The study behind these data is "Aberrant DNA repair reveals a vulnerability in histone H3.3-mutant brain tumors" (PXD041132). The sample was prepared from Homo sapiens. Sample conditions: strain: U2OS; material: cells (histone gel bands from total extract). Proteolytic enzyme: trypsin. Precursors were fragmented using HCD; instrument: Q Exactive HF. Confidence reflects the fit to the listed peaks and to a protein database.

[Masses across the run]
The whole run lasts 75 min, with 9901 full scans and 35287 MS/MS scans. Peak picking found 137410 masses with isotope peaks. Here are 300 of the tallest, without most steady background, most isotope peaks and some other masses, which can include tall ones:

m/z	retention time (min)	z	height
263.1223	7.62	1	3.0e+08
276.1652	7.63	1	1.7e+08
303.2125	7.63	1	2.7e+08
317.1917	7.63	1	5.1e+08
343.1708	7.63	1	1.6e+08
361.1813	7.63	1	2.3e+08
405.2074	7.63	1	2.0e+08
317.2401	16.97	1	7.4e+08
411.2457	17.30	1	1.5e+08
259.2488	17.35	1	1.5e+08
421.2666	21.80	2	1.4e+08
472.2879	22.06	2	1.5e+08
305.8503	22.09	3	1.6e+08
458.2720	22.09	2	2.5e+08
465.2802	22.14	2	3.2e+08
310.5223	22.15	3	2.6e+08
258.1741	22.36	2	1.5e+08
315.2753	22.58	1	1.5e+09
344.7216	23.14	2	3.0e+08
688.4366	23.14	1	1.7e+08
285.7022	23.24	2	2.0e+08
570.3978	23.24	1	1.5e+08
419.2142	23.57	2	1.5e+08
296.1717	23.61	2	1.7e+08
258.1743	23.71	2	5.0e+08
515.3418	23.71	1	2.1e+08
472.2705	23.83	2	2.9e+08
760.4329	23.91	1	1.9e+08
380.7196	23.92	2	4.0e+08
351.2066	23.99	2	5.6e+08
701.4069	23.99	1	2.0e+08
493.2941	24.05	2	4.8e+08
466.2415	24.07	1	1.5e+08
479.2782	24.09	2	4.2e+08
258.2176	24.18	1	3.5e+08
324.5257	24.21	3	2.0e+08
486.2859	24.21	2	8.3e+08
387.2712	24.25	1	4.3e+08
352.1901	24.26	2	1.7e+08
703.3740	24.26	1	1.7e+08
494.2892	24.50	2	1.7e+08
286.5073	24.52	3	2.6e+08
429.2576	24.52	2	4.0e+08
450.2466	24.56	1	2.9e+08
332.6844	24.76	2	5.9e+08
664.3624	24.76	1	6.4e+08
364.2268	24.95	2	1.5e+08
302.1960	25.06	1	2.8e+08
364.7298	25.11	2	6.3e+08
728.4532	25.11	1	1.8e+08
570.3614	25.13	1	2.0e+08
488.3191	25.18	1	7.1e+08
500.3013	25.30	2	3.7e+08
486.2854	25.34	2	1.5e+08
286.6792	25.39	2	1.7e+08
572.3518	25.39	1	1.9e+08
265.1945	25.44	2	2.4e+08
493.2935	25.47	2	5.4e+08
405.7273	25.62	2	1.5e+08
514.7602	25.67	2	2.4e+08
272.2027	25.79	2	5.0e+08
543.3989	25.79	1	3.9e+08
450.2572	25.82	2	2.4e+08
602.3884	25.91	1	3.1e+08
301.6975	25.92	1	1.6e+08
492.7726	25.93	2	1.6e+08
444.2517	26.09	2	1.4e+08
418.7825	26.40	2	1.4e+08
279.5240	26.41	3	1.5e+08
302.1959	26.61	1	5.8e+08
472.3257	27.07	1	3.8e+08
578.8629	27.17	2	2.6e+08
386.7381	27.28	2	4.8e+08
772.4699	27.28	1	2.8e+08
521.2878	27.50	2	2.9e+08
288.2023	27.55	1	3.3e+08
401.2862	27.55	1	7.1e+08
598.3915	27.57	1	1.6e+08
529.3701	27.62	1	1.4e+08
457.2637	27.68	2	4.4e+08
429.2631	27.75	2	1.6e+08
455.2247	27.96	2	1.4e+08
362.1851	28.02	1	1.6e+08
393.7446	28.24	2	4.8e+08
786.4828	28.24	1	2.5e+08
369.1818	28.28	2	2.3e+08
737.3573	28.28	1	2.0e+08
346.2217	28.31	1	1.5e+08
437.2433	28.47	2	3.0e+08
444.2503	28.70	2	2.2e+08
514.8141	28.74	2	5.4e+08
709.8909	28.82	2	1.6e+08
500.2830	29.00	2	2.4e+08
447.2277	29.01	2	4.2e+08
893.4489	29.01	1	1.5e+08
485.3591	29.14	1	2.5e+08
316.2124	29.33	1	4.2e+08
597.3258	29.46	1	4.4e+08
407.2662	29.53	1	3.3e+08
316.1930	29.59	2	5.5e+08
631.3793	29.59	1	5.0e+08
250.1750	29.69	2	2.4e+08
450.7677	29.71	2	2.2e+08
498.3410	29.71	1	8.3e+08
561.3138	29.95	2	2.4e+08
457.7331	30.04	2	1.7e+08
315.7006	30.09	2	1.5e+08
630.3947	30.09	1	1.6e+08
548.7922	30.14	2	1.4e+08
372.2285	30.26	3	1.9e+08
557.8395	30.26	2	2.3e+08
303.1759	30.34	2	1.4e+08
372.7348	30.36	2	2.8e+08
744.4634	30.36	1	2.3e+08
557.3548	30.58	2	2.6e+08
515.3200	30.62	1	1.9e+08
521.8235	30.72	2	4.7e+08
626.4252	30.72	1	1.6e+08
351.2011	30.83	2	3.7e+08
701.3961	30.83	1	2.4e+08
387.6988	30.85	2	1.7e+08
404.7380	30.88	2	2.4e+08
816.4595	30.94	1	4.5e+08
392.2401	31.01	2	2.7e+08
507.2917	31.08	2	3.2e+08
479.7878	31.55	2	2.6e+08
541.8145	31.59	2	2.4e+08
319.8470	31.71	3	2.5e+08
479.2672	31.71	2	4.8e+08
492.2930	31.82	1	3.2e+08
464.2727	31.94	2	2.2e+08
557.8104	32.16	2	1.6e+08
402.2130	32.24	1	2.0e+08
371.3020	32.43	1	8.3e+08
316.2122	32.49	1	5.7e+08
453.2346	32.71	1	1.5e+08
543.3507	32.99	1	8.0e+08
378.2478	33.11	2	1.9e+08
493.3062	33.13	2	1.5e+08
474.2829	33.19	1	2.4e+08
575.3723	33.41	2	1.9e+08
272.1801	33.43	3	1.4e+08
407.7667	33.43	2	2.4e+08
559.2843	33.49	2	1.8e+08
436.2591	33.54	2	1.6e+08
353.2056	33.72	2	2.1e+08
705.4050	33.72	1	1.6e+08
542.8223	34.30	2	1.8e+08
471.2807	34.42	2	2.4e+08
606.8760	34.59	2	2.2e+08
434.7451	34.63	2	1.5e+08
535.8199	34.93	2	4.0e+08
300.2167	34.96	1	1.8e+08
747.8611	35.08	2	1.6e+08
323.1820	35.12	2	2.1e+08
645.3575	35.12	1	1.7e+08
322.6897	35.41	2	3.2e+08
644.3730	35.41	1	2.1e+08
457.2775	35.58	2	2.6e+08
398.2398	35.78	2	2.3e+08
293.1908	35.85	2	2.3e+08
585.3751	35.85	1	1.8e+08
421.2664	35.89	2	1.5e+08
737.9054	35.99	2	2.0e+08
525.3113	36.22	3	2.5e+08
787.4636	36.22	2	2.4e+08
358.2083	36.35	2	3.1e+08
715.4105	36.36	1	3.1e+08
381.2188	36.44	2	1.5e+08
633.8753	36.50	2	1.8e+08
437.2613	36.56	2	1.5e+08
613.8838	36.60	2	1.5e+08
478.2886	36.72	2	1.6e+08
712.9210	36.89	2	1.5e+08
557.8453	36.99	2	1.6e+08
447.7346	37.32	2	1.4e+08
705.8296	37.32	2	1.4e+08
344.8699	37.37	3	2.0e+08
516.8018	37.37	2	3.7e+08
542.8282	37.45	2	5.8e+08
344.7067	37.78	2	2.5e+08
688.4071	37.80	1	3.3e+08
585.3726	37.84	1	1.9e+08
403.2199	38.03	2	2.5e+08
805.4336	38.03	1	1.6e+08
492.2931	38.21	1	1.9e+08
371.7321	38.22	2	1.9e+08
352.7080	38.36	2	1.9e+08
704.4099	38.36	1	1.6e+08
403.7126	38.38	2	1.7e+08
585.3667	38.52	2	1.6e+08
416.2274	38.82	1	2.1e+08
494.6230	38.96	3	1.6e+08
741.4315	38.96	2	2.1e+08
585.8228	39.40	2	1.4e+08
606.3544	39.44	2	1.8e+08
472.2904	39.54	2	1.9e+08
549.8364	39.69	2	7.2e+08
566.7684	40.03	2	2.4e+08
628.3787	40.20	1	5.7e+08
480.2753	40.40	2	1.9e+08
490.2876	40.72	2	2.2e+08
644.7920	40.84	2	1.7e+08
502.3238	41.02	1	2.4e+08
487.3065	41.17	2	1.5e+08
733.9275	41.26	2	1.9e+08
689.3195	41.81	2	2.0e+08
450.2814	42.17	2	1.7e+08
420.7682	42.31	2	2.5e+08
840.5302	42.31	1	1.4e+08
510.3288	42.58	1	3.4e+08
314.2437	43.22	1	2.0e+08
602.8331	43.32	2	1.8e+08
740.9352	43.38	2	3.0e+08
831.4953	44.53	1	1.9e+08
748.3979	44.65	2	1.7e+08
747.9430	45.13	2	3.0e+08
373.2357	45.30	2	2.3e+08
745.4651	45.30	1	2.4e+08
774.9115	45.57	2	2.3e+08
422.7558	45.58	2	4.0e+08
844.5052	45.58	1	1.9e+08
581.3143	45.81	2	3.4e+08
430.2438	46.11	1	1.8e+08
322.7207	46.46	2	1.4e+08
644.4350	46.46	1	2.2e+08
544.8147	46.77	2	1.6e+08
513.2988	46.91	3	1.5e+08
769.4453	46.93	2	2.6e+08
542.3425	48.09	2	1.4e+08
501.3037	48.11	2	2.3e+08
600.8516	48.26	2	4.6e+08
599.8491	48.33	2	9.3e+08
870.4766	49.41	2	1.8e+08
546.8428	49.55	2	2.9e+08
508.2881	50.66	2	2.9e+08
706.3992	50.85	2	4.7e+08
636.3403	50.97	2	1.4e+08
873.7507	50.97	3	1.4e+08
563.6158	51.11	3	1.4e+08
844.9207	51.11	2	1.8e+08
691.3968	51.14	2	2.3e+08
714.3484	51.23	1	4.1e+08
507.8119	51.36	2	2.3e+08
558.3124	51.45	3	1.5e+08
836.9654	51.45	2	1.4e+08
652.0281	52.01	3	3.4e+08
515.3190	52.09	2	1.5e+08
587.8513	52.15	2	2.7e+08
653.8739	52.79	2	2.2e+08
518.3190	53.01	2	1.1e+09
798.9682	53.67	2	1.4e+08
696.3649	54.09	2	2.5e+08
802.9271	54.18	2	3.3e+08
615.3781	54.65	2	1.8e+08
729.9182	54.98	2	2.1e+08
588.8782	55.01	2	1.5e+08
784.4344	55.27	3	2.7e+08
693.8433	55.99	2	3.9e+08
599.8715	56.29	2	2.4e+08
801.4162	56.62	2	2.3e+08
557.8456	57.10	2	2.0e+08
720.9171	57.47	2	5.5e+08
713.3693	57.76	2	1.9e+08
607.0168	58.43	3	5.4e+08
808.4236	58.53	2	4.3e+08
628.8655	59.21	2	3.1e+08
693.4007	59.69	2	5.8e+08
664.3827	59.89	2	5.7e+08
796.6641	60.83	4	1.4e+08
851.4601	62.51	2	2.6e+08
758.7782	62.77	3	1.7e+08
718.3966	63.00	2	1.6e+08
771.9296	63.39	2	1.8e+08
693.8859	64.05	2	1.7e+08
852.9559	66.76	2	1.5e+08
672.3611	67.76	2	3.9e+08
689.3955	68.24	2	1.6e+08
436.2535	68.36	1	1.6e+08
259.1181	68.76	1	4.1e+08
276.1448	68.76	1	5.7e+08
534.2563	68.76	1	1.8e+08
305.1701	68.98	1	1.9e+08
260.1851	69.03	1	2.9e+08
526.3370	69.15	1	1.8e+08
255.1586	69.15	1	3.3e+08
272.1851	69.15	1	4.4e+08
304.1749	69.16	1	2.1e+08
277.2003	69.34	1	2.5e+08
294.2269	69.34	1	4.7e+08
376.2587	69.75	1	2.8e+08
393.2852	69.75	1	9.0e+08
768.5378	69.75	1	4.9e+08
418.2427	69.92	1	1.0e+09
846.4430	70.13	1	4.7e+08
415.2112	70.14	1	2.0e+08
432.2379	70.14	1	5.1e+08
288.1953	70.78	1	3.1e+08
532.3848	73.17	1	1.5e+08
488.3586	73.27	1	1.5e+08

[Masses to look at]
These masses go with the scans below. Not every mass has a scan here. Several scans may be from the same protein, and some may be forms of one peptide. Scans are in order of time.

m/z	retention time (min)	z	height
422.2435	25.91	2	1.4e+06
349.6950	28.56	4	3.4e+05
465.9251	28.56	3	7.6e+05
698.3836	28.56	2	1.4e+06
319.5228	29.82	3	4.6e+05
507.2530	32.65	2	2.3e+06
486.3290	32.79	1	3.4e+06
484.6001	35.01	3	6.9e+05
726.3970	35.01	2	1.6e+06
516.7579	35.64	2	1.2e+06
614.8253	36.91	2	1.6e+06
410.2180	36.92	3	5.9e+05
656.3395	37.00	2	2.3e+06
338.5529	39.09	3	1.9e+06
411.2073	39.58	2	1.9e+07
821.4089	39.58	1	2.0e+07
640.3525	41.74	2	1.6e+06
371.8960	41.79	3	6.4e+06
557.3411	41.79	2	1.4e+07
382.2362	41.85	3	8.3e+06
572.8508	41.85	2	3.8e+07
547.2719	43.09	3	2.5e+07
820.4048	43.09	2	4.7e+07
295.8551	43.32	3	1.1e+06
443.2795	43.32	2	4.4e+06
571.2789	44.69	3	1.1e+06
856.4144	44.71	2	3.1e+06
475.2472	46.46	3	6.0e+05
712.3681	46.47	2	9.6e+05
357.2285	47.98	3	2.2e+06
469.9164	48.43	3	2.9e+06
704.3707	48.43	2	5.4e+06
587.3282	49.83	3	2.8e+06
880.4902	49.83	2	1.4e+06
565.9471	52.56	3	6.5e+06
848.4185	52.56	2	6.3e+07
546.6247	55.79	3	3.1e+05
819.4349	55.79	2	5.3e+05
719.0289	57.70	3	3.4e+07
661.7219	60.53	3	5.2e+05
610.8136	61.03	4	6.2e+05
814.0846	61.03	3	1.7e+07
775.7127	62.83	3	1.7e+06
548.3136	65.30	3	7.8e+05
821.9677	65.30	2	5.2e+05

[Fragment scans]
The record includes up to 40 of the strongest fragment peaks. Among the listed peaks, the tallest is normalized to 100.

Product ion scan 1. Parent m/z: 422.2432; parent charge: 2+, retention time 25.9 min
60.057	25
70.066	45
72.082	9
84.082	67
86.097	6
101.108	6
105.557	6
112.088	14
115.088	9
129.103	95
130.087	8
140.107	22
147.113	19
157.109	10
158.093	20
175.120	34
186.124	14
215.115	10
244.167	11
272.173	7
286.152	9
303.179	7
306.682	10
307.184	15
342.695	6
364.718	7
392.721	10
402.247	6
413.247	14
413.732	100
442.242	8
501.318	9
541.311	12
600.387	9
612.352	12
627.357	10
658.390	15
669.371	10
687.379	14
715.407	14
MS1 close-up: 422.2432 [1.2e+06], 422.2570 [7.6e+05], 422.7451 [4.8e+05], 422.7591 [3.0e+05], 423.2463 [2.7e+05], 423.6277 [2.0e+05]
Peptide candidates:
1) RGEVVAGR (confident)
Protein: 2-oxoglutarate and iron-dependent oxygenase domain-containing protein 3 (OGFOD3, Q6PK18)
Matched peaks:
72.082 → V immonium
112.088 → R-NH3 immonium
157.109 → y1-H2O
158.093 → y1-NH3
175.120 → y1
215.115 → y2-NH3
286.152 → y3-NH3
303.179 → y3
306.682 → b6++
402.247 → y4
413.732 → p-NH3++
442.242 → b4
501.318 → y5
541.311 → b5
612.352 → b6
669.371 → b7
687.379 → y7

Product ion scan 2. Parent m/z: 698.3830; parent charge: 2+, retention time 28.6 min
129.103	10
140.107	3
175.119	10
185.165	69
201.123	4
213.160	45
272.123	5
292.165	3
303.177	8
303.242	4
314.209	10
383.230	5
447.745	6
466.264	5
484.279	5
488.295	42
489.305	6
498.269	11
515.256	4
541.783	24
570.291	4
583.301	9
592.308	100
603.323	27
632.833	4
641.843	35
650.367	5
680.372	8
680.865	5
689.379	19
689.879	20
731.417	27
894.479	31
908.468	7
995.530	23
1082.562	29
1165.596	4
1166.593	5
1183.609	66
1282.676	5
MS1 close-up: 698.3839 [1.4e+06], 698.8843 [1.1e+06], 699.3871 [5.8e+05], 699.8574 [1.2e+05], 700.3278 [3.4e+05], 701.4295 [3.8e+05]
Peptide candidates:
1) IVTSTYKDGKGAR (confident)
Protein: Cathepsin Z (CTSZ, Q9UBR2)
Matched peaks:
175.119 → y1
185.165 → a2
201.123 → internal-VT
213.160 → b2
292.165 → internal-YK
303.177 → y3
314.209 → b3
383.230 → b4-H2O
447.745 → y8++
484.279 → b5-H2O
488.295 → y5
498.269 → y9++
541.783 → y10++
583.301 → y11-H2O++
592.308 → y11++
603.323 → y6
632.833 → y12-H2O++
641.843 → y12++
689.379 → p-H2O++
689.879 → p-H2O++ M+1
731.417 → y7
894.479 → y8
908.468 → b8
995.530 → y9
1082.562 → y10
1165.596 → y11-H2O
1166.593 → y11-NH3
1183.609 → y11
1282.676 → y12

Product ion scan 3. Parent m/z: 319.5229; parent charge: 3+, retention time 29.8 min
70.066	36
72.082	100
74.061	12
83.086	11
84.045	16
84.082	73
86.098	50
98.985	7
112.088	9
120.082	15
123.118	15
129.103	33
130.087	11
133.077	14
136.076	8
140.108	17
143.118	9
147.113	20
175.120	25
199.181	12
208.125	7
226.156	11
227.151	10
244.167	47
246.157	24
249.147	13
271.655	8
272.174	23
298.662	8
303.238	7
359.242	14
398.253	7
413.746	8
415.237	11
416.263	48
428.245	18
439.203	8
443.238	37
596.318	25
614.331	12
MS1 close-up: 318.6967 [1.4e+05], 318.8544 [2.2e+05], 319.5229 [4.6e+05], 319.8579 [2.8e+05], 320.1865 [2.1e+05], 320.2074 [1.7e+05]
Peptide candidates:
1) RK[+56.0262]GTDVPK (fairly confident)
Protein: Annexin A2 (ANXA2, P07355) (or a close relative)
Matched peaks:
70.066 → P immonium
72.082 → V immonium
74.061 → y1++
84.082 → K-NH3 immonium
112.088 → R-NH3 immonium
129.103 → y1-H2O
130.087 → y1-NH3
147.113 → y1
226.156 → y2-H2O
244.167 → y2
298.662 → b5-H2O++
398.253 → b3
596.318 → b5-H2O
614.331 → b5

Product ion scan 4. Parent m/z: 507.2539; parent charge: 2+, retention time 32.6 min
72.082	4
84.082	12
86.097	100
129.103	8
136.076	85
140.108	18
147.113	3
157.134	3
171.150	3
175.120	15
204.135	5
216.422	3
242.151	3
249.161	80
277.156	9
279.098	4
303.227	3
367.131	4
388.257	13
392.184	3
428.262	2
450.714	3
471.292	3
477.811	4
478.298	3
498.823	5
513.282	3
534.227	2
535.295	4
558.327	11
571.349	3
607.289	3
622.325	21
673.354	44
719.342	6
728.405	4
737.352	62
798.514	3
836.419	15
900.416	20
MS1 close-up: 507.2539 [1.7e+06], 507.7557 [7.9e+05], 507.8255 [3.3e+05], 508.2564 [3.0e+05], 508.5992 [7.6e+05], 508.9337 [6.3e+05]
Peptide candidates:
1) LYDSM[+15.9949]K[+56.0262]GK (fairly confident)
Protein: Annexin A2 (ANXA2, P07355) (or a close relative)
Matched peaks:
84.082 → K-NH3 immonium
86.097 → L/I immonium
129.103 → y1-H2O
136.076 → Y immonium
147.113 → y1
204.135 → y2
242.151 → internal-K[+56.0262]G
249.161 → a2
277.156 → b2
279.098 → internal-YD
388.257 → y3
392.184 → b3
450.714 → y7++
471.292 → y4-CH4SO
534.227 → internal-DSM[+15.9949]K[+56.0262]
535.295 → y4
558.327 → y5-CH4SO
622.325 → y5
673.354 → y6-CH4SO
719.342 → y6-H2O
737.352 → y6
836.419 → y7-CH4SO
900.416 → y7

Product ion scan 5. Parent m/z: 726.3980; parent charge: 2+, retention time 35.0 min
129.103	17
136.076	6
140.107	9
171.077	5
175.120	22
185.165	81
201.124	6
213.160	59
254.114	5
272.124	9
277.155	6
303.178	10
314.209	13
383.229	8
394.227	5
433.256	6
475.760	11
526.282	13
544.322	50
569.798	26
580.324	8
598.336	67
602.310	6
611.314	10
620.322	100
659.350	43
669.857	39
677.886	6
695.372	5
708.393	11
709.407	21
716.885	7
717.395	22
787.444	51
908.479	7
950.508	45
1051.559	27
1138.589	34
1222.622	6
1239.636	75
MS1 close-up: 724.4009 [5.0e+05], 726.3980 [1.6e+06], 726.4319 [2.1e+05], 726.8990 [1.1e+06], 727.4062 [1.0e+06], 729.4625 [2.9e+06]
Against scan 2, this peptide measures about 56.03 Da heavier. Recurring here: scan 2's b2, b3, b8, y1 and y3. Moved by the same mass, divided by the ion's charge: that scan's y5 to 544.322, y6 to 659.350, y7 to 787.444, y8 to 950.508, y8++ to 475.760.
Peptide candidates:
1) IVTSTYKDGK[+56.0262]GAR (fairly confident)
Protein: Cathepsin Z (CTSZ, Q9UBR2)
Matched peaks:
136.076 → Y immonium
175.120 → y1
185.165 → a2
201.124 → internal-VT
213.160 → b2
303.178 → y3
314.209 → b3
383.229 → b4-H2O
394.227 → y7++
475.760 → y8++
526.282 → y9++
544.322 → y5
569.798 → y10++
611.314 → y11-H2O++
620.322 → y11++
659.350 → y6
669.857 → y12++
717.395 → p-H2O++
787.444 → y7
908.479 → b8
950.508 → y8
1051.559 → y9
1138.589 → y10
1222.622 → y11-NH3
1239.636 → y11

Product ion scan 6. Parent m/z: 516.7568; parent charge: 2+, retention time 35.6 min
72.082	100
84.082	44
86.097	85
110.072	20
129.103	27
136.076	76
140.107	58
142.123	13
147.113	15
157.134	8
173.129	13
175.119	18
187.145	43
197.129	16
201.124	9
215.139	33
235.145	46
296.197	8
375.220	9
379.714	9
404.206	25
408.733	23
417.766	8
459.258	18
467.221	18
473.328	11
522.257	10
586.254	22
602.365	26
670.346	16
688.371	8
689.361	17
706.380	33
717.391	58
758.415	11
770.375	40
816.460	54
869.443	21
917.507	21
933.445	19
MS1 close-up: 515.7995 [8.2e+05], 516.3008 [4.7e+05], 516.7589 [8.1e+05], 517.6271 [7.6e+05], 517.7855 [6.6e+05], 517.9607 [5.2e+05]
Peptide candidates:
1) VYK[+56.0262]EM[+15.9949]YK (leaning)
Protein: Annexin A2 (ANXA2, P07355) (or a close relative), if the peptide is right
Matched peaks:
72.082 → V immonium
84.082 → K-NH3 immonium
129.103 → y1-H2O
136.076 → Y immonium
147.113 → y1
235.145 → a2
467.221 → y6++
522.257 → y4-CH4SO
586.254 → y4
706.380 → y5-CH4SO
770.375 → y5
869.443 → y6-CH4SO
933.445 → y6

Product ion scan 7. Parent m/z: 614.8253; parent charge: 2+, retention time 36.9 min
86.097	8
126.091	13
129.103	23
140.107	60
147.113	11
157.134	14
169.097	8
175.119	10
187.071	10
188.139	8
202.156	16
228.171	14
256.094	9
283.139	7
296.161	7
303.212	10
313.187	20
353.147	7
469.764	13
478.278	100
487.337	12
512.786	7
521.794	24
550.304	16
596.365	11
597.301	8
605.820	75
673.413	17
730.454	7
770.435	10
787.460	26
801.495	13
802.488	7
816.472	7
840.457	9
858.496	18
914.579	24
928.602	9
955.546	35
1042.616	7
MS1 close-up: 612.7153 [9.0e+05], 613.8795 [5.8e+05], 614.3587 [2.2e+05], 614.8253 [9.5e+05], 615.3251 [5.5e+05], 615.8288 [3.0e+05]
Peptide candidates:
1) EGSPANWK[+56.0262]RK (fairly confident)
Protein: Actin-like protein 6A (ACTL6A, O96019)
Matched peaks:
129.103 → y1-H2O
147.113 → y1
169.097 → internal-PA
187.071 → b2
256.094 → b3-H2O
283.139 → internal-PAN
303.212 → y2
353.147 → b4-H2O
469.764 → y7-NH3++
478.278 → y7++
487.337 → y3
512.786 → y8-H2O++
521.794 → y8++
550.304 → y9++
605.820 → p-H2O++
673.413 → y4
770.435 → y5-NH3
787.460 → y5
858.496 → y6
955.546 → y7

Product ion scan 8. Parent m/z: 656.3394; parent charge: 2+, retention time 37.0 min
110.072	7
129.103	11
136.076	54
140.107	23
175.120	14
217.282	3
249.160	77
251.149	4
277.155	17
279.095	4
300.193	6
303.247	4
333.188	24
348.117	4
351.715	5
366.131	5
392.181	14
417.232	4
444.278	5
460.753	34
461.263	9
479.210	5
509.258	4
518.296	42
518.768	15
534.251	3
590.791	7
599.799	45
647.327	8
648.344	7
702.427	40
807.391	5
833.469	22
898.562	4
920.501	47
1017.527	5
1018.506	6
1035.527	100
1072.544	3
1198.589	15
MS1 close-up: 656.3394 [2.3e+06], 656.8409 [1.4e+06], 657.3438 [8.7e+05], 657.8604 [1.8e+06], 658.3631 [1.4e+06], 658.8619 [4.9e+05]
Against scan 4, this peptide measures about 298.17 Da heavier. Recurring here: scan 4's b2 and b3. Shifted by that mass, divided by the ion's charge: that scan's y4 to 833.469 (y7 here), y5 to 920.501 (y8 here), y6 to 1035.527 (y9 here), y7 to 1198.589 (y10 here), y7++ to 599.799 (y10++ here).
Peptide candidates:
1) LYDSMK[+56.0262]GKGTR (fairly confident)
Protein: Annexin A2 (ANXA2, P07355) (or a close relative)
Matched peaks:
136.076 → Y immonium
175.120 → y1
249.160 → a2
277.155 → b2
333.188 → y3
348.117 → internal-YDS-H2O
351.715 → y6++
366.131 → internal-YDS
392.181 → b3
417.232 → y7++
460.753 → y8++
479.210 → b4
509.258 → y9-H2O++
518.768 → b9++
590.791 → y10-H2O++
599.799 → y10++
647.327 → p-H2O++
702.427 → y6
833.469 → y7
920.501 → y8
1017.527 → y9-H2O
1018.506 → b9-H2O
1035.527 → y9
1198.589 → y10

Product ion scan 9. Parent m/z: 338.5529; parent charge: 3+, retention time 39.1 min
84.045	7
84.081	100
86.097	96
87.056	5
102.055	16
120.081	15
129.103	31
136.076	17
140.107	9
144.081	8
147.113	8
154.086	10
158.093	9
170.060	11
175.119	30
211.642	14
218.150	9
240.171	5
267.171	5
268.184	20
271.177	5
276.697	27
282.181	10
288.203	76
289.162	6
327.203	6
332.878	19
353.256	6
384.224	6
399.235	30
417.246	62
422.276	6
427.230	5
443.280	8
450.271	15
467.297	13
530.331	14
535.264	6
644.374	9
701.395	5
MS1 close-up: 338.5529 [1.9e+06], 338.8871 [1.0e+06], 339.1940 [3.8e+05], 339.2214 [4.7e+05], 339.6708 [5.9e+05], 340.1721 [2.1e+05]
Peptide candidates:
1) KKINLELR (confident)
Protein: Acidic leucine-rich nuclear phosphoprotein 32 family member E (ANP32E, Q9BTT0)
Matched peaks:
84.045 → E-H2O immonium
84.081 → K-NH3 immonium
86.097 → L/I immonium
87.056 → N immonium
102.055 → E immonium
129.103 → b2++
158.093 → y1-NH3
175.119 → y1
240.171 → b2-NH3
271.177 → y2-NH3
288.203 → y2
332.878 → p-NH3+++
353.256 → b3-NH3
399.235 → y3-H2O
417.246 → y3
443.280 → y7++
467.297 → b4-NH3
530.331 → y4
644.374 → y5

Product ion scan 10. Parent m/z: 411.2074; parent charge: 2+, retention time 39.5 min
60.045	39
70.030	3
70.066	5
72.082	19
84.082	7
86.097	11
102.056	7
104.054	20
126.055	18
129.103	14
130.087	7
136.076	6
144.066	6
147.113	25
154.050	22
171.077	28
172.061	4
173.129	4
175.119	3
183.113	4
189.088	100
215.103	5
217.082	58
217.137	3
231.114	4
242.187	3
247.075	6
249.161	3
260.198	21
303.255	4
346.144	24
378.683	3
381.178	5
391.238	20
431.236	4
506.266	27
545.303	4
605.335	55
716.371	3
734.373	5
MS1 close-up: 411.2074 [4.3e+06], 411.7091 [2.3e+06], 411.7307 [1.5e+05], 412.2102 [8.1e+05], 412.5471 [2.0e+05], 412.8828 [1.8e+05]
Peptide candidates:
1) SEVDMLK (confident)
Protein: Annexin A2 (ANXA2, P07355) (or a close relative)
Matched peaks:
60.045 → a1
72.082 → V immonium
84.082 → K-NH3 immonium
86.097 → L/I immonium
102.056 → E immonium
104.054 → M immonium
129.103 → y1-H2O
130.087 → y1-NH3
147.113 → y1
189.088 → a2
215.103 → internal-VD
217.082 → b2
242.187 → y2-H2O
247.075 → internal-DM
260.198 → y2
346.144 → internal-VDM
391.238 → y3
506.266 → y4
605.335 → y5
716.371 → y6-H2O
734.373 → y6

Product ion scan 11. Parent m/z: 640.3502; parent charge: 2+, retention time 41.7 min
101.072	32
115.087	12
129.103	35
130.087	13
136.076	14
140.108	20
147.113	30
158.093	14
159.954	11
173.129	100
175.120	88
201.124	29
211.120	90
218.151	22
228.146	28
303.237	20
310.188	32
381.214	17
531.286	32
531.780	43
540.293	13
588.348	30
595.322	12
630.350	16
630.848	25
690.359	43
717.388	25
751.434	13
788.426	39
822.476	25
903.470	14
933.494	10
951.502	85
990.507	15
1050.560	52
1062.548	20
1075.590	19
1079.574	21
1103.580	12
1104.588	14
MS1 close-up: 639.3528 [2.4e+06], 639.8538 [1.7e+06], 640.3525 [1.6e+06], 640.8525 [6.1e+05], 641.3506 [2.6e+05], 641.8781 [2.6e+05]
Peptide candidates:
1) SLQEAEKLYAK (confident)
Protein: BRO1 domain-containing protein BROX (BROX, Q5VW32)
Matched peaks:
101.072 → Q immonium
129.103 → y1-H2O
130.087 → y1-NH3
136.076 → Y immonium
147.113 → y1
173.129 → a2
201.124 → b2
218.151 → y2
381.214 → y3
531.286 → y9-H2O++
531.780 → b9++
540.293 → y9++
751.434 → y6
822.476 → y7
1062.548 → b9
1079.574 → y9

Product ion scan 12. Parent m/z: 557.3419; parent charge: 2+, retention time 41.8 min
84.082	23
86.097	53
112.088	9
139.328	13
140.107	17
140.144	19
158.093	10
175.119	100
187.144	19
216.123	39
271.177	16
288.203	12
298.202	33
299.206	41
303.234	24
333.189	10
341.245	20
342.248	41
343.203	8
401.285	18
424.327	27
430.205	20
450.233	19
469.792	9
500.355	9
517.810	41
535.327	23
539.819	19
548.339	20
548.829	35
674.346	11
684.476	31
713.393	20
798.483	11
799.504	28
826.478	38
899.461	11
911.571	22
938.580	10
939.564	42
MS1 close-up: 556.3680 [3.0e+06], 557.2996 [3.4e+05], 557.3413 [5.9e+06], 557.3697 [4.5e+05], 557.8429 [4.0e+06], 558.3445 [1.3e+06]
Peptide candidates:
1) GTRDK[+56.0262]VLIR (fairly confident)
Protein: Annexin A2 (ANXA2, P07355) (or a close relative)
Matched peaks:
86.097 → L/I immonium
112.088 → R-NH3 immonium
158.093 → y1-NH3
175.119 → y1
271.177 → y2-NH3
288.203 → y2
401.285 → y3
430.205 → b4
469.792 → y7-NH3++
500.355 → y4
548.339 → p-H2O++
548.829 → p-NH3++
684.476 → y5
713.393 → b6
798.483 → a7
799.504 → y6
826.478 → b7
911.571 → a8
938.580 → y7-NH3
939.564 → b8

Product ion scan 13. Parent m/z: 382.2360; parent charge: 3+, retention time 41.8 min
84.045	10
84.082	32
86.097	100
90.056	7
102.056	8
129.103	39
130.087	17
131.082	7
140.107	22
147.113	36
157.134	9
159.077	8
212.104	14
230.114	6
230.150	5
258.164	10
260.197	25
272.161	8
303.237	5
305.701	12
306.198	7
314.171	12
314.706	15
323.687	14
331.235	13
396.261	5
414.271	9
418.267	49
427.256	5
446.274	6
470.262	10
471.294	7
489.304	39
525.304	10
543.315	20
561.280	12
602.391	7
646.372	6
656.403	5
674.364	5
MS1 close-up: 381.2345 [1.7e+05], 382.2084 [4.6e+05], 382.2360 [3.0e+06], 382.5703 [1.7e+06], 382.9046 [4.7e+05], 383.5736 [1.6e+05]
Peptide candidates:
1) TKK[+56.0262]ELASALK (fairly confident)
Protein: Annexin A2 (ANXA2, P07355) (or a close relative)
Matched peaks:
84.045 → E-H2O immonium
84.082 → K-NH3 immonium
86.097 → L/I immonium
102.056 → E immonium
129.103 → y1-H2O
130.087 → y1-NH3
131.082 → internal-AS-CO
147.113 → y1
159.077 → internal-AS
212.104 → internal-ASA-H2O
230.114 → internal-ASA
230.150 → b2
260.197 → y2
272.161 → b4++
314.171 → internal-K[+56.0262]E
331.235 → y3
396.261 → b3-H2O
414.271 → b3
418.267 → y4
427.256 → internal-K[+56.0262]EL
471.294 → y5-H2O
489.304 → y5
525.304 → b4-H2O
543.315 → b4
602.391 → y6
656.403 → b5

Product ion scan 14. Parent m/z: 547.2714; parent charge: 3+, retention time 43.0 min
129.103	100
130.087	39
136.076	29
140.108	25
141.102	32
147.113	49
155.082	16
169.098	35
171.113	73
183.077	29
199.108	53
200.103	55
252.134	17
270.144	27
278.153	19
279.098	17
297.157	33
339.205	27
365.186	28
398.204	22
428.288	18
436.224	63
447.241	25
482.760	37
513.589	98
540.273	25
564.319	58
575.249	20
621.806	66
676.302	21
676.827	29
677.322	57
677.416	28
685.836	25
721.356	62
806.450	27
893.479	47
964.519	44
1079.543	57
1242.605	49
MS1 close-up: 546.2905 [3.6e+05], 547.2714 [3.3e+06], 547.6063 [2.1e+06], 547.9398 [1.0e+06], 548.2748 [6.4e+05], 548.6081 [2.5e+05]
Peptide candidates:
1) TPAQYDASELKASMK (confident)
Protein: Annexin A2 (ANXA2, P07355) (or a close relative)
Matched peaks:
129.103 → y1-H2O
130.087 → y1-NH3
136.076 → Y immonium
141.102 → internal-PA-CO
147.113 → y1
169.098 → internal-PA
171.113 → a2
199.108 → b2
200.103 → internal-AQ
252.134 → b3-H2O
270.144 → b3
278.153 → y2
279.098 → internal-YD
297.157 → internal-PAQ
339.205 → y6++
365.186 → y3
398.204 → b4
436.224 → y4
447.241 → y8++
482.760 → y9++
513.589 → y14+++
540.273 → y10++
564.319 → y5
575.249 → internal-PAQYD
621.806 → y11++
676.827 → y12-H2O++
677.322 → y12-NH3++
685.836 → y12++
721.356 → y13++
806.450 → y7
893.479 → y8
964.519 → y9
1079.543 → y10
1242.605 → y11

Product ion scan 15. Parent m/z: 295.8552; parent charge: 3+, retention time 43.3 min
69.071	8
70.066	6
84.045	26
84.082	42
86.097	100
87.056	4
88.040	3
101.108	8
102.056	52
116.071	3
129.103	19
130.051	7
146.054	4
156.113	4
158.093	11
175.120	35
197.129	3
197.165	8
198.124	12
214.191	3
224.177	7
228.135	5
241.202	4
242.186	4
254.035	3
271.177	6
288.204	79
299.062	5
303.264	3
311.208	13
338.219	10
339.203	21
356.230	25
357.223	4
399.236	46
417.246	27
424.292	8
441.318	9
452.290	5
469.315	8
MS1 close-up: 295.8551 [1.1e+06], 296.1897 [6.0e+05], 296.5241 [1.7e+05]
Against scan 9, the neutral mass is about 128.09 Da lighter. Shared peaks include scan 9's y1, y2 and y3.
Peptide candidates:
1) KINLELR (confident)
Protein: Acidic leucine-rich nuclear phosphoprotein 32 family member E (ANP32E, Q9BTT0)
Matched peaks:
84.045 → E-H2O immonium
84.082 → K-NH3 immonium
86.097 → L/I immonium
87.056 → N immonium
101.108 → a1
102.056 → E immonium
158.093 → y1-NH3
175.120 → y1
214.191 → a2
224.177 → b2-H2O
228.135 → internal-IN
242.186 → b2
271.177 → y2-NH3
288.204 → y2
338.219 → b3-H2O
339.203 → b3-NH3
356.230 → b3
399.236 → y3-H2O
417.246 → y3
441.318 → a4
452.290 → b4-NH3
469.315 → b4

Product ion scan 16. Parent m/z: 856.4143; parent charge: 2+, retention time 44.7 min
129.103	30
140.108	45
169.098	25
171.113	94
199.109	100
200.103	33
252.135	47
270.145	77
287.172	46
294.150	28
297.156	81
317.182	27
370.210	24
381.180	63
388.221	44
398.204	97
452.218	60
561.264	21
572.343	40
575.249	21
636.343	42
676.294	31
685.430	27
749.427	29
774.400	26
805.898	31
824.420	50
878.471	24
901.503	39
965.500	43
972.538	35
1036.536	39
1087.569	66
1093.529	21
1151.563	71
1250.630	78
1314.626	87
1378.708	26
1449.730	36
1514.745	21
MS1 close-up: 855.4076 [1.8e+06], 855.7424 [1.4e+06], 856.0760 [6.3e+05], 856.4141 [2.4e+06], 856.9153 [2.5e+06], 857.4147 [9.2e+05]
Relative to scan 14, this peptide measures about 72.02 Da heavier. The peaks in common include scan 14's b2, b3 and b4. Moved by the same mass: that scan's y5 to 636.343, y7 to 878.471, y8 to 965.500, y9 to 1036.536, y10 to 1151.563.
Peptide candidates:
1) TPAQYDASELK[+56.0262]ASM[+15.9949]K (fairly confident)
Protein: Annexin A2 (ANXA2, P07355) (or a close relative)
Matched peaks:
129.103 → y1-H2O
169.098 → internal-PA
171.113 → a2
199.109 → b2
200.103 → internal-AQ
252.135 → b3-H2O
270.145 → b3
294.150 → y2
297.156 → internal-PAQ
317.182 → y3-CH4SO
370.210 → a4
381.180 → y3
388.221 → y4-CH4SO
398.204 → b4
452.218 → y4
561.264 → b5
572.343 → y5-CH4SO
575.249 → internal-PAQYD
636.343 → y5
676.294 → b6
685.430 → y6-CH4SO
749.427 → y6
805.898 → y14++
824.420 → p-CH4SO++
878.471 → y7
901.503 → y8-CH4SO
965.500 → y8
972.538 → y9-CH4SO
1036.536 → y9
1087.569 → y10-CH4SO
1151.563 → y10
1250.630 → y11-CH4SO
1314.626 → y11
1449.730 → y13-CH4SO

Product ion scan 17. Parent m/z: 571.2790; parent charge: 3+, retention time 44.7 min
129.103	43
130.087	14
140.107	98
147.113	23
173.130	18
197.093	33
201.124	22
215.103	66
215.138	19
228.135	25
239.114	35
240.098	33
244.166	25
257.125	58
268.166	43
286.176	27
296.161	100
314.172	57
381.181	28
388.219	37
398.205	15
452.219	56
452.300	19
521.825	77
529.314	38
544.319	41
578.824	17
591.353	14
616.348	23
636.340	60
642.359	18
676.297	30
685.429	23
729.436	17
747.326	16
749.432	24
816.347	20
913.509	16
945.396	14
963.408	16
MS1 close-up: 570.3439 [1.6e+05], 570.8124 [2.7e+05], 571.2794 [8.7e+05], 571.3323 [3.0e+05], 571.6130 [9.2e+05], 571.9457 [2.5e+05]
The same neutral mass as scan 16, at another charge and at about the same time. Shared peaks include that scan's b4, b6, y3, y4, y5 and y6.
Peptide candidates:
1) TPAQYDASELK[+56.0262]ASM[+15.9949]K (fairly confident)
Protein: Annexin A2 (ANXA2, P07355) (or a close relative)
Matched peaks:
129.103 → y1-H2O
130.087 → y1-NH3
147.113 → y1
381.181 → y3
388.219 → y4-CH4SO
398.205 → b4
452.219 → y4
636.340 → y5
676.297 → b6
685.429 → y6-CH4SO
749.432 → y6
816.347 → b8-H2O
945.396 → b9-H2O
963.408 → b9

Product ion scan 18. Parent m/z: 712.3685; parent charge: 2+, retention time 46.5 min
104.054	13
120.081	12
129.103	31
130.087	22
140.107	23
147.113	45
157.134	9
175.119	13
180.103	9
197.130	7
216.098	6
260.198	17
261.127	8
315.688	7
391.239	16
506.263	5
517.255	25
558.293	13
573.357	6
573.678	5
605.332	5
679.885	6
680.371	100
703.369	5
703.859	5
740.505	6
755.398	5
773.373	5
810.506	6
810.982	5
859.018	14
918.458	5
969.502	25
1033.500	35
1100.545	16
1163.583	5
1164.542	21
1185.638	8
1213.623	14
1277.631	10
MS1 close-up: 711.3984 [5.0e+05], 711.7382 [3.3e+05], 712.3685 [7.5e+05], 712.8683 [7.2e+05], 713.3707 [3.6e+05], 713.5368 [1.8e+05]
Compared with scan 10, the neutral mass is about 602.32 Da heavier. Shared peaks include that scan's y1, y2, y3, y4 and y5.
Peptide candidates:
1) IM[+15.9949]VSRSEVDMLK (confident)
Protein: Annexin A2 (ANXA2, P07355) (or a close relative)
Matched peaks:
104.054 → M immonium
129.103 → y1-H2O
130.087 → y1-NH3
147.113 → y1
197.130 → b2-CH4SO
260.198 → y2
261.127 → b2
391.239 → y3
506.263 → y4
517.255 → b9++
605.332 → y5
680.371 → p-CH4SO++
703.369 → p-H2O++
703.859 → p-NH3++
969.502 → b9-CH4SO
1033.500 → b9
1100.545 → b10-CH4SO
1164.542 → b10
1213.623 → b11-CH4SO
1277.631 → b11

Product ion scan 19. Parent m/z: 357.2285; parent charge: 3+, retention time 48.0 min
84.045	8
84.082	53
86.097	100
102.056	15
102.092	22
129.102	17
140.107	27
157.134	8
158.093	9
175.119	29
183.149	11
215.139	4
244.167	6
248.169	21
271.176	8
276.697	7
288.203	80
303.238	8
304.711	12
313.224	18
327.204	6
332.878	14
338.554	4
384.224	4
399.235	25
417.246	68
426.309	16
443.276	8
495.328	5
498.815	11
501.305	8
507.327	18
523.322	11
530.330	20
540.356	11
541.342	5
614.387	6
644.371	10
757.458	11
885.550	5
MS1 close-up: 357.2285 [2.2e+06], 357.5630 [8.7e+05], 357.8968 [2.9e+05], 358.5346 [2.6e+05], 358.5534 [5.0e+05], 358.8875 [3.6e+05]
Peptide candidates:
1) KK[+56.0262]INLELR (tentative)
2) K[+56.0262]KINLELR (doubtful)
3) [+56.0262]-KKINLELR (doubtful)
Protein: Acidic leucine-rich nuclear phosphoprotein 32 family member E (ANP32E, Q9BTT0)
Matched peaks for the leading candidate:
84.045 → E-H2O immonium
84.082 → K-NH3 immonium
86.097 → L/I immonium
102.056 → E immonium
158.093 → y1-NH3
175.119 → y1
271.176 → y2-NH3
288.203 → y2
313.224 → b2
399.235 → y3-H2O
417.246 → y3
426.309 → b3
523.322 → b4-NH3
530.330 → y4
540.356 → b4
644.371 → y5
757.458 → y6

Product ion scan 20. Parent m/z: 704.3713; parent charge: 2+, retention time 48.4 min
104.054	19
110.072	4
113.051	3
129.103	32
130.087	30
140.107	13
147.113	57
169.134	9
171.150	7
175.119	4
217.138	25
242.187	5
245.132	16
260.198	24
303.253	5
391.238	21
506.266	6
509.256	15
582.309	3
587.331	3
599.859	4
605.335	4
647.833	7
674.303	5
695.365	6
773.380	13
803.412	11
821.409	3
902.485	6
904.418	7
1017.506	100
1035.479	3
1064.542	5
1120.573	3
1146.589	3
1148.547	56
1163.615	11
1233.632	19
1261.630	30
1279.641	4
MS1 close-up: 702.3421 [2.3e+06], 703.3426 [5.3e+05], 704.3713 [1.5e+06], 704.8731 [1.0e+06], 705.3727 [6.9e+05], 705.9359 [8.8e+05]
Relative to scan 18, the neutral mass is about 15.99 Da lighter. Recurring here: that scan's y1, y2, y3, y4 and y5. Moved by the same mass, divided by the ion's charge: that scan's b2 to 245.132, b9 to 1017.506, b9++ to 509.256, b10 to 1148.547, b11 to 1261.630.
Peptide candidates:
1) IMVSRSEVDMLK (confident)
Protein: Annexin A2 (ANXA2, P07355) (or a close relative)
Matched peaks:
104.054 → M immonium
129.103 → y1-H2O
130.087 → y1-NH3
147.113 → y1
217.138 → a2
242.187 → y2-H2O
245.132 → b2
260.198 → y2
391.238 → y3
506.266 → y4
509.256 → b9++
582.309 → y10++
587.331 → b5
605.335 → y5
647.833 → y11++
695.365 → p-H2O++
803.412 → b7
821.409 → y7
902.485 → b8
1017.506 → b9
1064.542 → y9
1146.589 → y10-NH3
1148.547 → b10
1163.615 → y10
1233.632 → a11
1261.630 → b11

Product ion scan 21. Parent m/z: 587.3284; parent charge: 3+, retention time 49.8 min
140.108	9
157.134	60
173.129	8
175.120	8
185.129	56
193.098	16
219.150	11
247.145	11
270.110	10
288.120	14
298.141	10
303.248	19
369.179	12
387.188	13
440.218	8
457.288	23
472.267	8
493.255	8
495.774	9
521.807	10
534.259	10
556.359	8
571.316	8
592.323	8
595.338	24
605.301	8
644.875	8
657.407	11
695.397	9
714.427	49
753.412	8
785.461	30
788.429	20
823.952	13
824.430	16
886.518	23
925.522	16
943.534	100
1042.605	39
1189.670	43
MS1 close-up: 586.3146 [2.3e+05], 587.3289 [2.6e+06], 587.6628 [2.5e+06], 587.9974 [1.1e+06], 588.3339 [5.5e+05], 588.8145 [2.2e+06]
Peptide candidates:
1) LAADTVFVGTAGTVGRPK (confident)
Protein: Testis-specific Y-encoded-like protein 5 (TSPYL5, Q86VY4)
Matched peaks:
157.134 → a2
185.129 → b2
219.150 → internal-VF-CO
247.145 → internal-VF
270.110 → internal-ADT-H2O
288.120 → internal-ADT
387.188 → internal-ADTV
457.288 → y4
472.267 → y10++
521.807 → y11++
556.359 → y5
571.316 → b6
595.338 → y12++
644.875 → y13++
657.407 → y6
695.397 → y14++
714.427 → y7
785.461 → y8
788.429 → y16++
823.952 → y17++
886.518 → y9
925.522 → y10-H2O
943.534 → y10
1042.605 → y11
1189.670 → y12

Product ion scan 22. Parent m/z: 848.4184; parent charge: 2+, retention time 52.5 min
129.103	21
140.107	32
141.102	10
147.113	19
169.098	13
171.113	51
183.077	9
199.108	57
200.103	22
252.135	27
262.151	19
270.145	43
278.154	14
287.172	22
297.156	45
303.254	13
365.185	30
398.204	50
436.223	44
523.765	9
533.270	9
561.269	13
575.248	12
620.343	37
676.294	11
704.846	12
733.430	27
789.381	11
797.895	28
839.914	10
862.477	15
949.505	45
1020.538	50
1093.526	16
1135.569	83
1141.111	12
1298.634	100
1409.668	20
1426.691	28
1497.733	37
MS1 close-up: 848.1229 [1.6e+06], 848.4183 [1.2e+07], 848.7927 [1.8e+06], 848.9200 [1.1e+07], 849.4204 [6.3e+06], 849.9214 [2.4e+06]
Relative to scan 16, this peptide measures about 15.99 Da lighter. Shared peaks include that scan's b2, b3, b4, b5 and b6. Shifted by that mass: scan 16's y2 to 278.154, y3 to 365.185, y4 to 436.223, y5 to 620.343, y6 to 733.430.
Peptide candidates:
1) TPAQYDASELK[+56.0262]ASMK (fairly confident)
Protein: Annexin A2 (ANXA2, P07355) (or a close relative)
Matched peaks:
129.103 → y1-H2O
141.102 → internal-PA-CO
147.113 → y1
169.098 → internal-PA
171.113 → a2
199.108 → b2
200.103 → internal-AQ
252.135 → b3-H2O
270.145 → b3
278.154 → y2
297.156 → internal-PAQ
365.185 → y3
398.204 → b4
436.223 → y4
533.270 → a5
561.269 → b5
575.248 → internal-PAQYD
620.343 → y5
676.294 → b6
704.846 → y12-H2O++
733.430 → y6
789.381 → y14-NH3++
797.895 → y14++
862.477 → y7
949.505 → y8
1020.538 → y9
1135.569 → y10
1298.634 → y11
1409.668 → y12-NH3
1426.691 → y12
1497.733 → y13

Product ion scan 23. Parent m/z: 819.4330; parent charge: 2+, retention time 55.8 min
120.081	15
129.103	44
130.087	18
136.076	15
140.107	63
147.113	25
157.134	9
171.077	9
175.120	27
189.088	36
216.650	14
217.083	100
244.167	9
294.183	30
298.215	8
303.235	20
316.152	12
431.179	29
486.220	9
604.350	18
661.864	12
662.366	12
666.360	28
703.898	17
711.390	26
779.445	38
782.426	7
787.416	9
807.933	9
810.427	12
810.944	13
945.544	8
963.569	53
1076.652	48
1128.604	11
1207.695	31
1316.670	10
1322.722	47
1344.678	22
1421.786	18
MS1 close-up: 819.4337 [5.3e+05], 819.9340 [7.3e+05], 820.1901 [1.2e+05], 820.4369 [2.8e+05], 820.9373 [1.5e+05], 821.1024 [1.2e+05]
Compared with scan 10, this peptide measures about 816.45 Da heavier. The peaks in common include that scan's b2 and y1. Shifted by that mass: that scan's y2 to 1076.652 (y8 here), y3 to 1207.695 (y9 here), y4 to 1322.722 (y10 here), y5 to 1421.786 (y11 here).
Peptide candidates:
1) SEVDMLK[+56.0262]IRSEFK (fairly confident)
Protein: Annexin A2 (ANXA2, P07355) (or a close relative)
Matched peaks:
120.081 → F immonium
129.103 → y1-H2O
130.087 → y1-NH3
147.113 → y1
189.088 → a2
217.083 → b2
294.183 → y2
298.215 → internal-LK[+56.0262]
316.152 → b3
431.179 → b4
604.350 → y9++
661.864 → y10++
662.366 → y10++ M+1
666.360 → y5
779.445 → y6
810.427 → p-H2O++
963.569 → y7
1076.652 → y8
1128.604 → b9
1207.695 → y9
1322.722 → y10
1344.678 → b11
1421.786 → y11

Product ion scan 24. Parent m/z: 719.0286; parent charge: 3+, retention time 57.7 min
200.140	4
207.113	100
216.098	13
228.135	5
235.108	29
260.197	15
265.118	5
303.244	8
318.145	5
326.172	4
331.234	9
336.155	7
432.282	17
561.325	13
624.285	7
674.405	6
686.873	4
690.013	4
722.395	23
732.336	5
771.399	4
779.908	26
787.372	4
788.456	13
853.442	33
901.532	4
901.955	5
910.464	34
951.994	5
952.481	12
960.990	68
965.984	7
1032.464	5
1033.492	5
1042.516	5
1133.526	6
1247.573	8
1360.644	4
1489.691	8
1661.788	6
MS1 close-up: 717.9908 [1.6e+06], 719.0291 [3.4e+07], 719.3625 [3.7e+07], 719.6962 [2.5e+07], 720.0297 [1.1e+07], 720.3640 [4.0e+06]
Peptide candidates:
1) AYTNFDAERDALNIETAIK (confident)
Protein: Annexin A2 (ANXA2, P07355) (or a close relative)
Matched peaks:
200.140 → internal-LN-CO
207.113 → a2
216.098 → internal-TN
228.135 → internal-LN
235.108 → b2
260.197 → y2
265.118 → internal-YT
318.145 → b3-H2O
331.234 → y3
336.155 → b3
432.282 → y4
561.325 → y5
674.405 → y6
686.873 → y12++
722.395 → y13++
732.336 → b13-H2O++
771.399 → y14-NH3++
779.908 → y14++
788.456 → y7
853.442 → y15++
901.532 → y8
901.955 → y16-NH3++
910.464 → y16++
952.481 → y17-NH3++
960.990 → y17++
1042.516 → y18++

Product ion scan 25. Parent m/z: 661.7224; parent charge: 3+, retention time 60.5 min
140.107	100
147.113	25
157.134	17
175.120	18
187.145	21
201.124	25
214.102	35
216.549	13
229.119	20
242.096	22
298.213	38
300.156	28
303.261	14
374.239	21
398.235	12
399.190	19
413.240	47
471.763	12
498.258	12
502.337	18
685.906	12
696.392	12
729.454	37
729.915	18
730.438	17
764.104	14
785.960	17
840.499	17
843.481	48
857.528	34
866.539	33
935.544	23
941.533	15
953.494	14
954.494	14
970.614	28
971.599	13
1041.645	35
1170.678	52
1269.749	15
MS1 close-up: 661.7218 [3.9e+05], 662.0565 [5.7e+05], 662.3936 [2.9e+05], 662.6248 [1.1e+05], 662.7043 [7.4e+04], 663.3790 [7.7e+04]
Peptide candidates:
1) IK[+56.0262]DLSTVEALQNLKNLK (fairly confident)
Protein: Acidic leucine-rich nuclear phosphoprotein 32 family member E (ANP32E, Q9BTT0)
Matched peaks:
147.113 → y1
201.124 → internal-LS
229.119 → internal-DL
298.213 → b2
300.156 → internal-K[+56.0262]D
374.239 → y3
398.235 → b7-H2O++
413.240 → b3
471.763 → b8++
502.337 → y4
685.906 → y12++
696.392 → b6-H2O
729.454 → y6
785.960 → y14++
840.499 → y7-NH3
843.481 → y15++
857.528 → y7
935.544 → y16++
970.614 → y8
1041.645 → y9
1170.678 → y10
1269.749 → y11

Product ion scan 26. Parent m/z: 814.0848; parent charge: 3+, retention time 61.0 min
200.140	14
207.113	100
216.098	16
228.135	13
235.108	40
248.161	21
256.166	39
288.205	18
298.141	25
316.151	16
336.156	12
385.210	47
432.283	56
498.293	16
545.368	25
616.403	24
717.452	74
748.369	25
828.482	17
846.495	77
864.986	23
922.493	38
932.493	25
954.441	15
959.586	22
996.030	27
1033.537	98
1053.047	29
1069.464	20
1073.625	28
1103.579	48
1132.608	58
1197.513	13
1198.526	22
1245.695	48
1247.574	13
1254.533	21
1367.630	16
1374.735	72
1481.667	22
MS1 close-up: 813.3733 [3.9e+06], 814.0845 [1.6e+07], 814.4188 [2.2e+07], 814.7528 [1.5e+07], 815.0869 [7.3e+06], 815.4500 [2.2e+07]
Relative to scan 24, this peptide measures about 285.17 Da heavier. Shared peaks include that scan's b2 and b3. Moved by the same mass: that scan's y2 to 545.368 (y4 here), y3 to 616.403 (y5 here), y4 to 717.452 (y6 here), y5 to 846.495 (y7 here), y6 to 959.586 (y8 here).
Peptide candidates:
1) AYTNFDAERDALNIETAIK[+56.0262]TK (fairly confident)
Protein: Annexin A2 (ANXA2, P07355) (or a close relative)
Matched peaks:
200.140 → internal-LN-CO
207.113 → a2
216.098 → internal-TN
228.135 → internal-LN
235.108 → b2
248.161 → y2
336.156 → b3
432.283 → y3
545.368 → y4
616.403 → y5
717.452 → y6
828.482 → y7-H2O
846.495 → y7
864.986 → y15++
922.493 → y16++
959.586 → y8
996.030 → y17++
1053.047 → y18++
1073.625 → y9
1103.579 → y19++
1254.533 → b11
1367.630 → b12
1481.667 → b13

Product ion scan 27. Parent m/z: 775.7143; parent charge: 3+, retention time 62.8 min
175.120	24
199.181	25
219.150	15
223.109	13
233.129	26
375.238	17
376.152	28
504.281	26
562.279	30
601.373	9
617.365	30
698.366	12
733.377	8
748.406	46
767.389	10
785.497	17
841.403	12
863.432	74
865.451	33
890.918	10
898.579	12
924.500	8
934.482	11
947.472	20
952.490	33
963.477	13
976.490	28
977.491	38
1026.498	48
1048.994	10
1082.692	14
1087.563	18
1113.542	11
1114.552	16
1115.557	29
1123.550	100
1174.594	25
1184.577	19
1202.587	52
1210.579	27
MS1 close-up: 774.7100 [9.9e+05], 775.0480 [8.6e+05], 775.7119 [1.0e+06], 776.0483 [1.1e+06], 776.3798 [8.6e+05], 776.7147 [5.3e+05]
Peptide candidates:
1) VFDRYK[+56.0262]SYSPYDMLESIR (fairly confident)
Protein: Annexin A2 (ANXA2, P07355) (or a close relative)
Matched peaks:
175.120 → y1
219.150 → a2
375.238 → y3
376.152 → internal-PYD
504.281 → y4
562.279 → y9++
617.365 → y5
748.406 → y6
863.432 → y7
924.500 → a7
934.482 → b7-H2O
952.490 → b7
1026.498 → y8
1087.563 → a8
1113.542 → y17++
1115.557 → b8
1123.550 → y9
1174.594 → a9
1184.577 → b9-H2O
1202.587 → b9
1210.579 → y10

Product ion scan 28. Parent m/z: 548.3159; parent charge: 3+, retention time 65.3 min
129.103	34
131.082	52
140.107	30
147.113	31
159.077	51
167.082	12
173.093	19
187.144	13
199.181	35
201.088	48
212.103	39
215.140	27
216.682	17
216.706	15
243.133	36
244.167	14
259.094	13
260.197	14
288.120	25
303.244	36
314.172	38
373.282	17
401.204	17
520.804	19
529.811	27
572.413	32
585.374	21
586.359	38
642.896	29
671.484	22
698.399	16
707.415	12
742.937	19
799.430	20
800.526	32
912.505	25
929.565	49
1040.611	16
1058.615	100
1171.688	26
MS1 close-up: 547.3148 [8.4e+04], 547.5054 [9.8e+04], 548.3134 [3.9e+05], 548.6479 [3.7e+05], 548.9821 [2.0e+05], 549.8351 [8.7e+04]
Peptide candidates:
1) ASAELIEEEVAKLLK (confident)
Protein: Histidine--tRNA ligase, cytoplasmic (HARS1, P12081)
Matched peaks:
129.103 → y1-H2O
131.082 → a2
147.113 → y1
159.077 → b2
173.093 → internal-AE-CO
187.144 → y3++
201.088 → internal-AE
212.103 → b3-H2O
215.140 → internal-EL-CO
243.133 → internal-EL
259.094 → internal-EE
260.197 → y2
288.120 → internal-SAE
314.172 → internal-AEL
373.282 → y3
401.204 → internal-SAEL
520.804 → y9-H2O++
529.811 → y9++
572.413 → y5
586.359 → y10++
642.896 → y11++
671.484 → y6
698.399 → y12-H2O++
707.415 → y12++
742.937 → y13++
800.526 → y7
929.565 → y8
1040.611 → y9-H2O
1058.615 → y9
1171.688 → y10

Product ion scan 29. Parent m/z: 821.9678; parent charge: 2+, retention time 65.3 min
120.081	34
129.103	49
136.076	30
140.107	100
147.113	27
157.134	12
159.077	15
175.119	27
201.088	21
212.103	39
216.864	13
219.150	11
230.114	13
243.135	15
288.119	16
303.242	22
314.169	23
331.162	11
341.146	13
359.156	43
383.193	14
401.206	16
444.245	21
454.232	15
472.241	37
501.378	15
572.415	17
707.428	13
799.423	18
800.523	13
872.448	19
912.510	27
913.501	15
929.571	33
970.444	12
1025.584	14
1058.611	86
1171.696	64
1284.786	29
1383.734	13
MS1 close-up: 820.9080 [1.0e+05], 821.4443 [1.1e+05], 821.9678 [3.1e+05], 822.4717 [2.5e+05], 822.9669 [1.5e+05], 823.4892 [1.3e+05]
Same neutral mass as scan 28, at another charge and at about the same time. The peaks in common include scan 28's b2, y1, y5, y7, y8, y9 and y10.
Peptide candidates:
1) ASAELIEEEVAKLLK (confident)
Protein: Histidine--tRNA ligase, cytoplasmic (HARS1, P12081)
Matched peaks:
129.103 → y1-H2O
147.113 → y1
159.077 → b2
201.088 → internal-AE
212.103 → b3-H2O
230.114 → b3
243.135 → internal-EL
288.119 → internal-SAE
314.169 → internal-AEL
331.162 → a4
341.146 → b4-H2O
359.156 → b4
401.206 → internal-SAEL
444.245 → a5
454.232 → b5-H2O
472.241 → b5
501.378 → y4
572.415 → y5
800.523 → y7
929.571 → y8
1058.611 → y9
1171.696 → y10
1284.786 → y11
1383.734 → b13

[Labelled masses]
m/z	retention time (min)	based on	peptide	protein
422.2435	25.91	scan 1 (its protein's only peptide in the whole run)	RGEVVAGR	OGFOD3 (rests on one peptide)
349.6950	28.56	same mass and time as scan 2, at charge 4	IVTSTYKDGKGAR	CTSZ
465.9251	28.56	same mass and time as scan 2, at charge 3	IVTSTYKDGKGAR	CTSZ
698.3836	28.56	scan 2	IVTSTYKDGKGAR	CTSZ
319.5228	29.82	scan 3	RK[+56.0262]GTDVPK	ANXA2 (or a close relative)
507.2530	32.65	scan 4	LYDSM[+15.9949]K[+56.0262]GK	ANXA2 (or a close relative)
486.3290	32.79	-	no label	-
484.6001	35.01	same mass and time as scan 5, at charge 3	IVTSTYKDGK[+56.0262]GAR	CTSZ
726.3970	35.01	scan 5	IVTSTYKDGK[+56.0262]GAR	CTSZ
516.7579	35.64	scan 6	VYK[+56.0262]EM[+15.9949]YK (uncertain)	ANXA2 (or a close relative), if the peptide is right
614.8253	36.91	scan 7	EGSPANWK[+56.0262]RK	ACTL6A
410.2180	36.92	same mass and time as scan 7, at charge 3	EGSPANWK[+56.0262]RK	ACTL6A
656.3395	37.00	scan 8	LYDSMK[+56.0262]GKGTR	ANXA2 (or a close relative)
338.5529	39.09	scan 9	KKINLELR	ANP32E
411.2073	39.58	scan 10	SEVDMLK	ANXA2 (or a close relative)
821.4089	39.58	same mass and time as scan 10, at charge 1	SEVDMLK	ANXA2 (or a close relative)
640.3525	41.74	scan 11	SLQEAEKLYAK	BROX
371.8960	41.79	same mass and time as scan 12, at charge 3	GTRDK[+56.0262]VLIR	ANXA2 (or a close relative)
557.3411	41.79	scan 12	GTRDK[+56.0262]VLIR	ANXA2 (or a close relative)
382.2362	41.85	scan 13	TKK[+56.0262]ELASALK	ANXA2 (or a close relative)
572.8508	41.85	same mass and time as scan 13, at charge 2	TKK[+56.0262]ELASALK	ANXA2 (or a close relative)
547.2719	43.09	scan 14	TPAQYDASELKASMK	ANXA2 (or a close relative)
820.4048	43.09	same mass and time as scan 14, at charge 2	TPAQYDASELKASMK	ANXA2 (or a close relative)
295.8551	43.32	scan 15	KINLELR	ANP32E
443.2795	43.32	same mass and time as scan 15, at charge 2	KINLELR	ANP32E
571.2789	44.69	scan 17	TPAQYDASELK[+56.0262]ASM[+15.9949]K	ANXA2 (or a close relative)
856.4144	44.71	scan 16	TPAQYDASELK[+56.0262]ASM[+15.9949]K	ANXA2 (or a close relative)
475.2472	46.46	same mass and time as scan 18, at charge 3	IM[+15.9949]VSRSEVDMLK	ANXA2 (or a close relative)
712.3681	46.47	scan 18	IM[+15.9949]VSRSEVDMLK	ANXA2 (or a close relative)
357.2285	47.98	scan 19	KK[+56.0262]INLELR (site uncertain)	ANP32E
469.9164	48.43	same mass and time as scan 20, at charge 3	IMVSRSEVDMLK	ANXA2 (or a close relative)
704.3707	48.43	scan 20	IMVSRSEVDMLK	ANXA2 (or a close relative)
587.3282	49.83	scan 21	LAADTVFVGTAGTVGRPK	TSPYL5
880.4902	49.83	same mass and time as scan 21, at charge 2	LAADTVFVGTAGTVGRPK	TSPYL5
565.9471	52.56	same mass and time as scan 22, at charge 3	TPAQYDASELK[+56.0262]ASMK	ANXA2 (or a close relative)
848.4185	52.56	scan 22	TPAQYDASELK[+56.0262]ASMK	ANXA2 (or a close relative)
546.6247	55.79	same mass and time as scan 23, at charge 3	SEVDMLK[+56.0262]IRSEFK	ANXA2 (or a close relative)
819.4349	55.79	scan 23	SEVDMLK[+56.0262]IRSEFK	ANXA2 (or a close relative)
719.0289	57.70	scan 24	AYTNFDAERDALNIETAIK	ANXA2 (or a close relative)
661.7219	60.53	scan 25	IK[+56.0262]DLSTVEALQNLKNLK	ANP32E
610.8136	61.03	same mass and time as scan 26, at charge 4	AYTNFDAERDALNIETAIK[+56.0262]TK	ANXA2 (or a close relative)
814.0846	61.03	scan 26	AYTNFDAERDALNIETAIK[+56.0262]TK	ANXA2 (or a close relative)
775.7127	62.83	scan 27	VFDRYK[+56.0262]SYSPYDMLESIR	ANXA2 (or a close relative)
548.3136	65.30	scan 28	ASAELIEEEVAKLLK	HARS1
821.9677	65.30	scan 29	ASAELIEEEVAKLLK	HARS1

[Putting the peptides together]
- Scans 3, 4, 8, 10, 12, 13, 14, 16, 17, 18, 20, 22, 23, 24, 26 and 27: 12 peptides of Annexin A2 (ANXA2, P07355). These scans cover residues 29-49, 79-88, 105-119, 205-212, 228-245 and 274-308 of its 339 residues. Each could also come from a close relative. Scan 6 may belong here too.
- Scans 9, 15, 19 and 25: 3 peptides of Acidic leucine-rich nuclear phosphoprotein 32 family member E (ANP32E, Q9BTT0). These scans cover residues 5-12 and 100-116 of its 268 residues.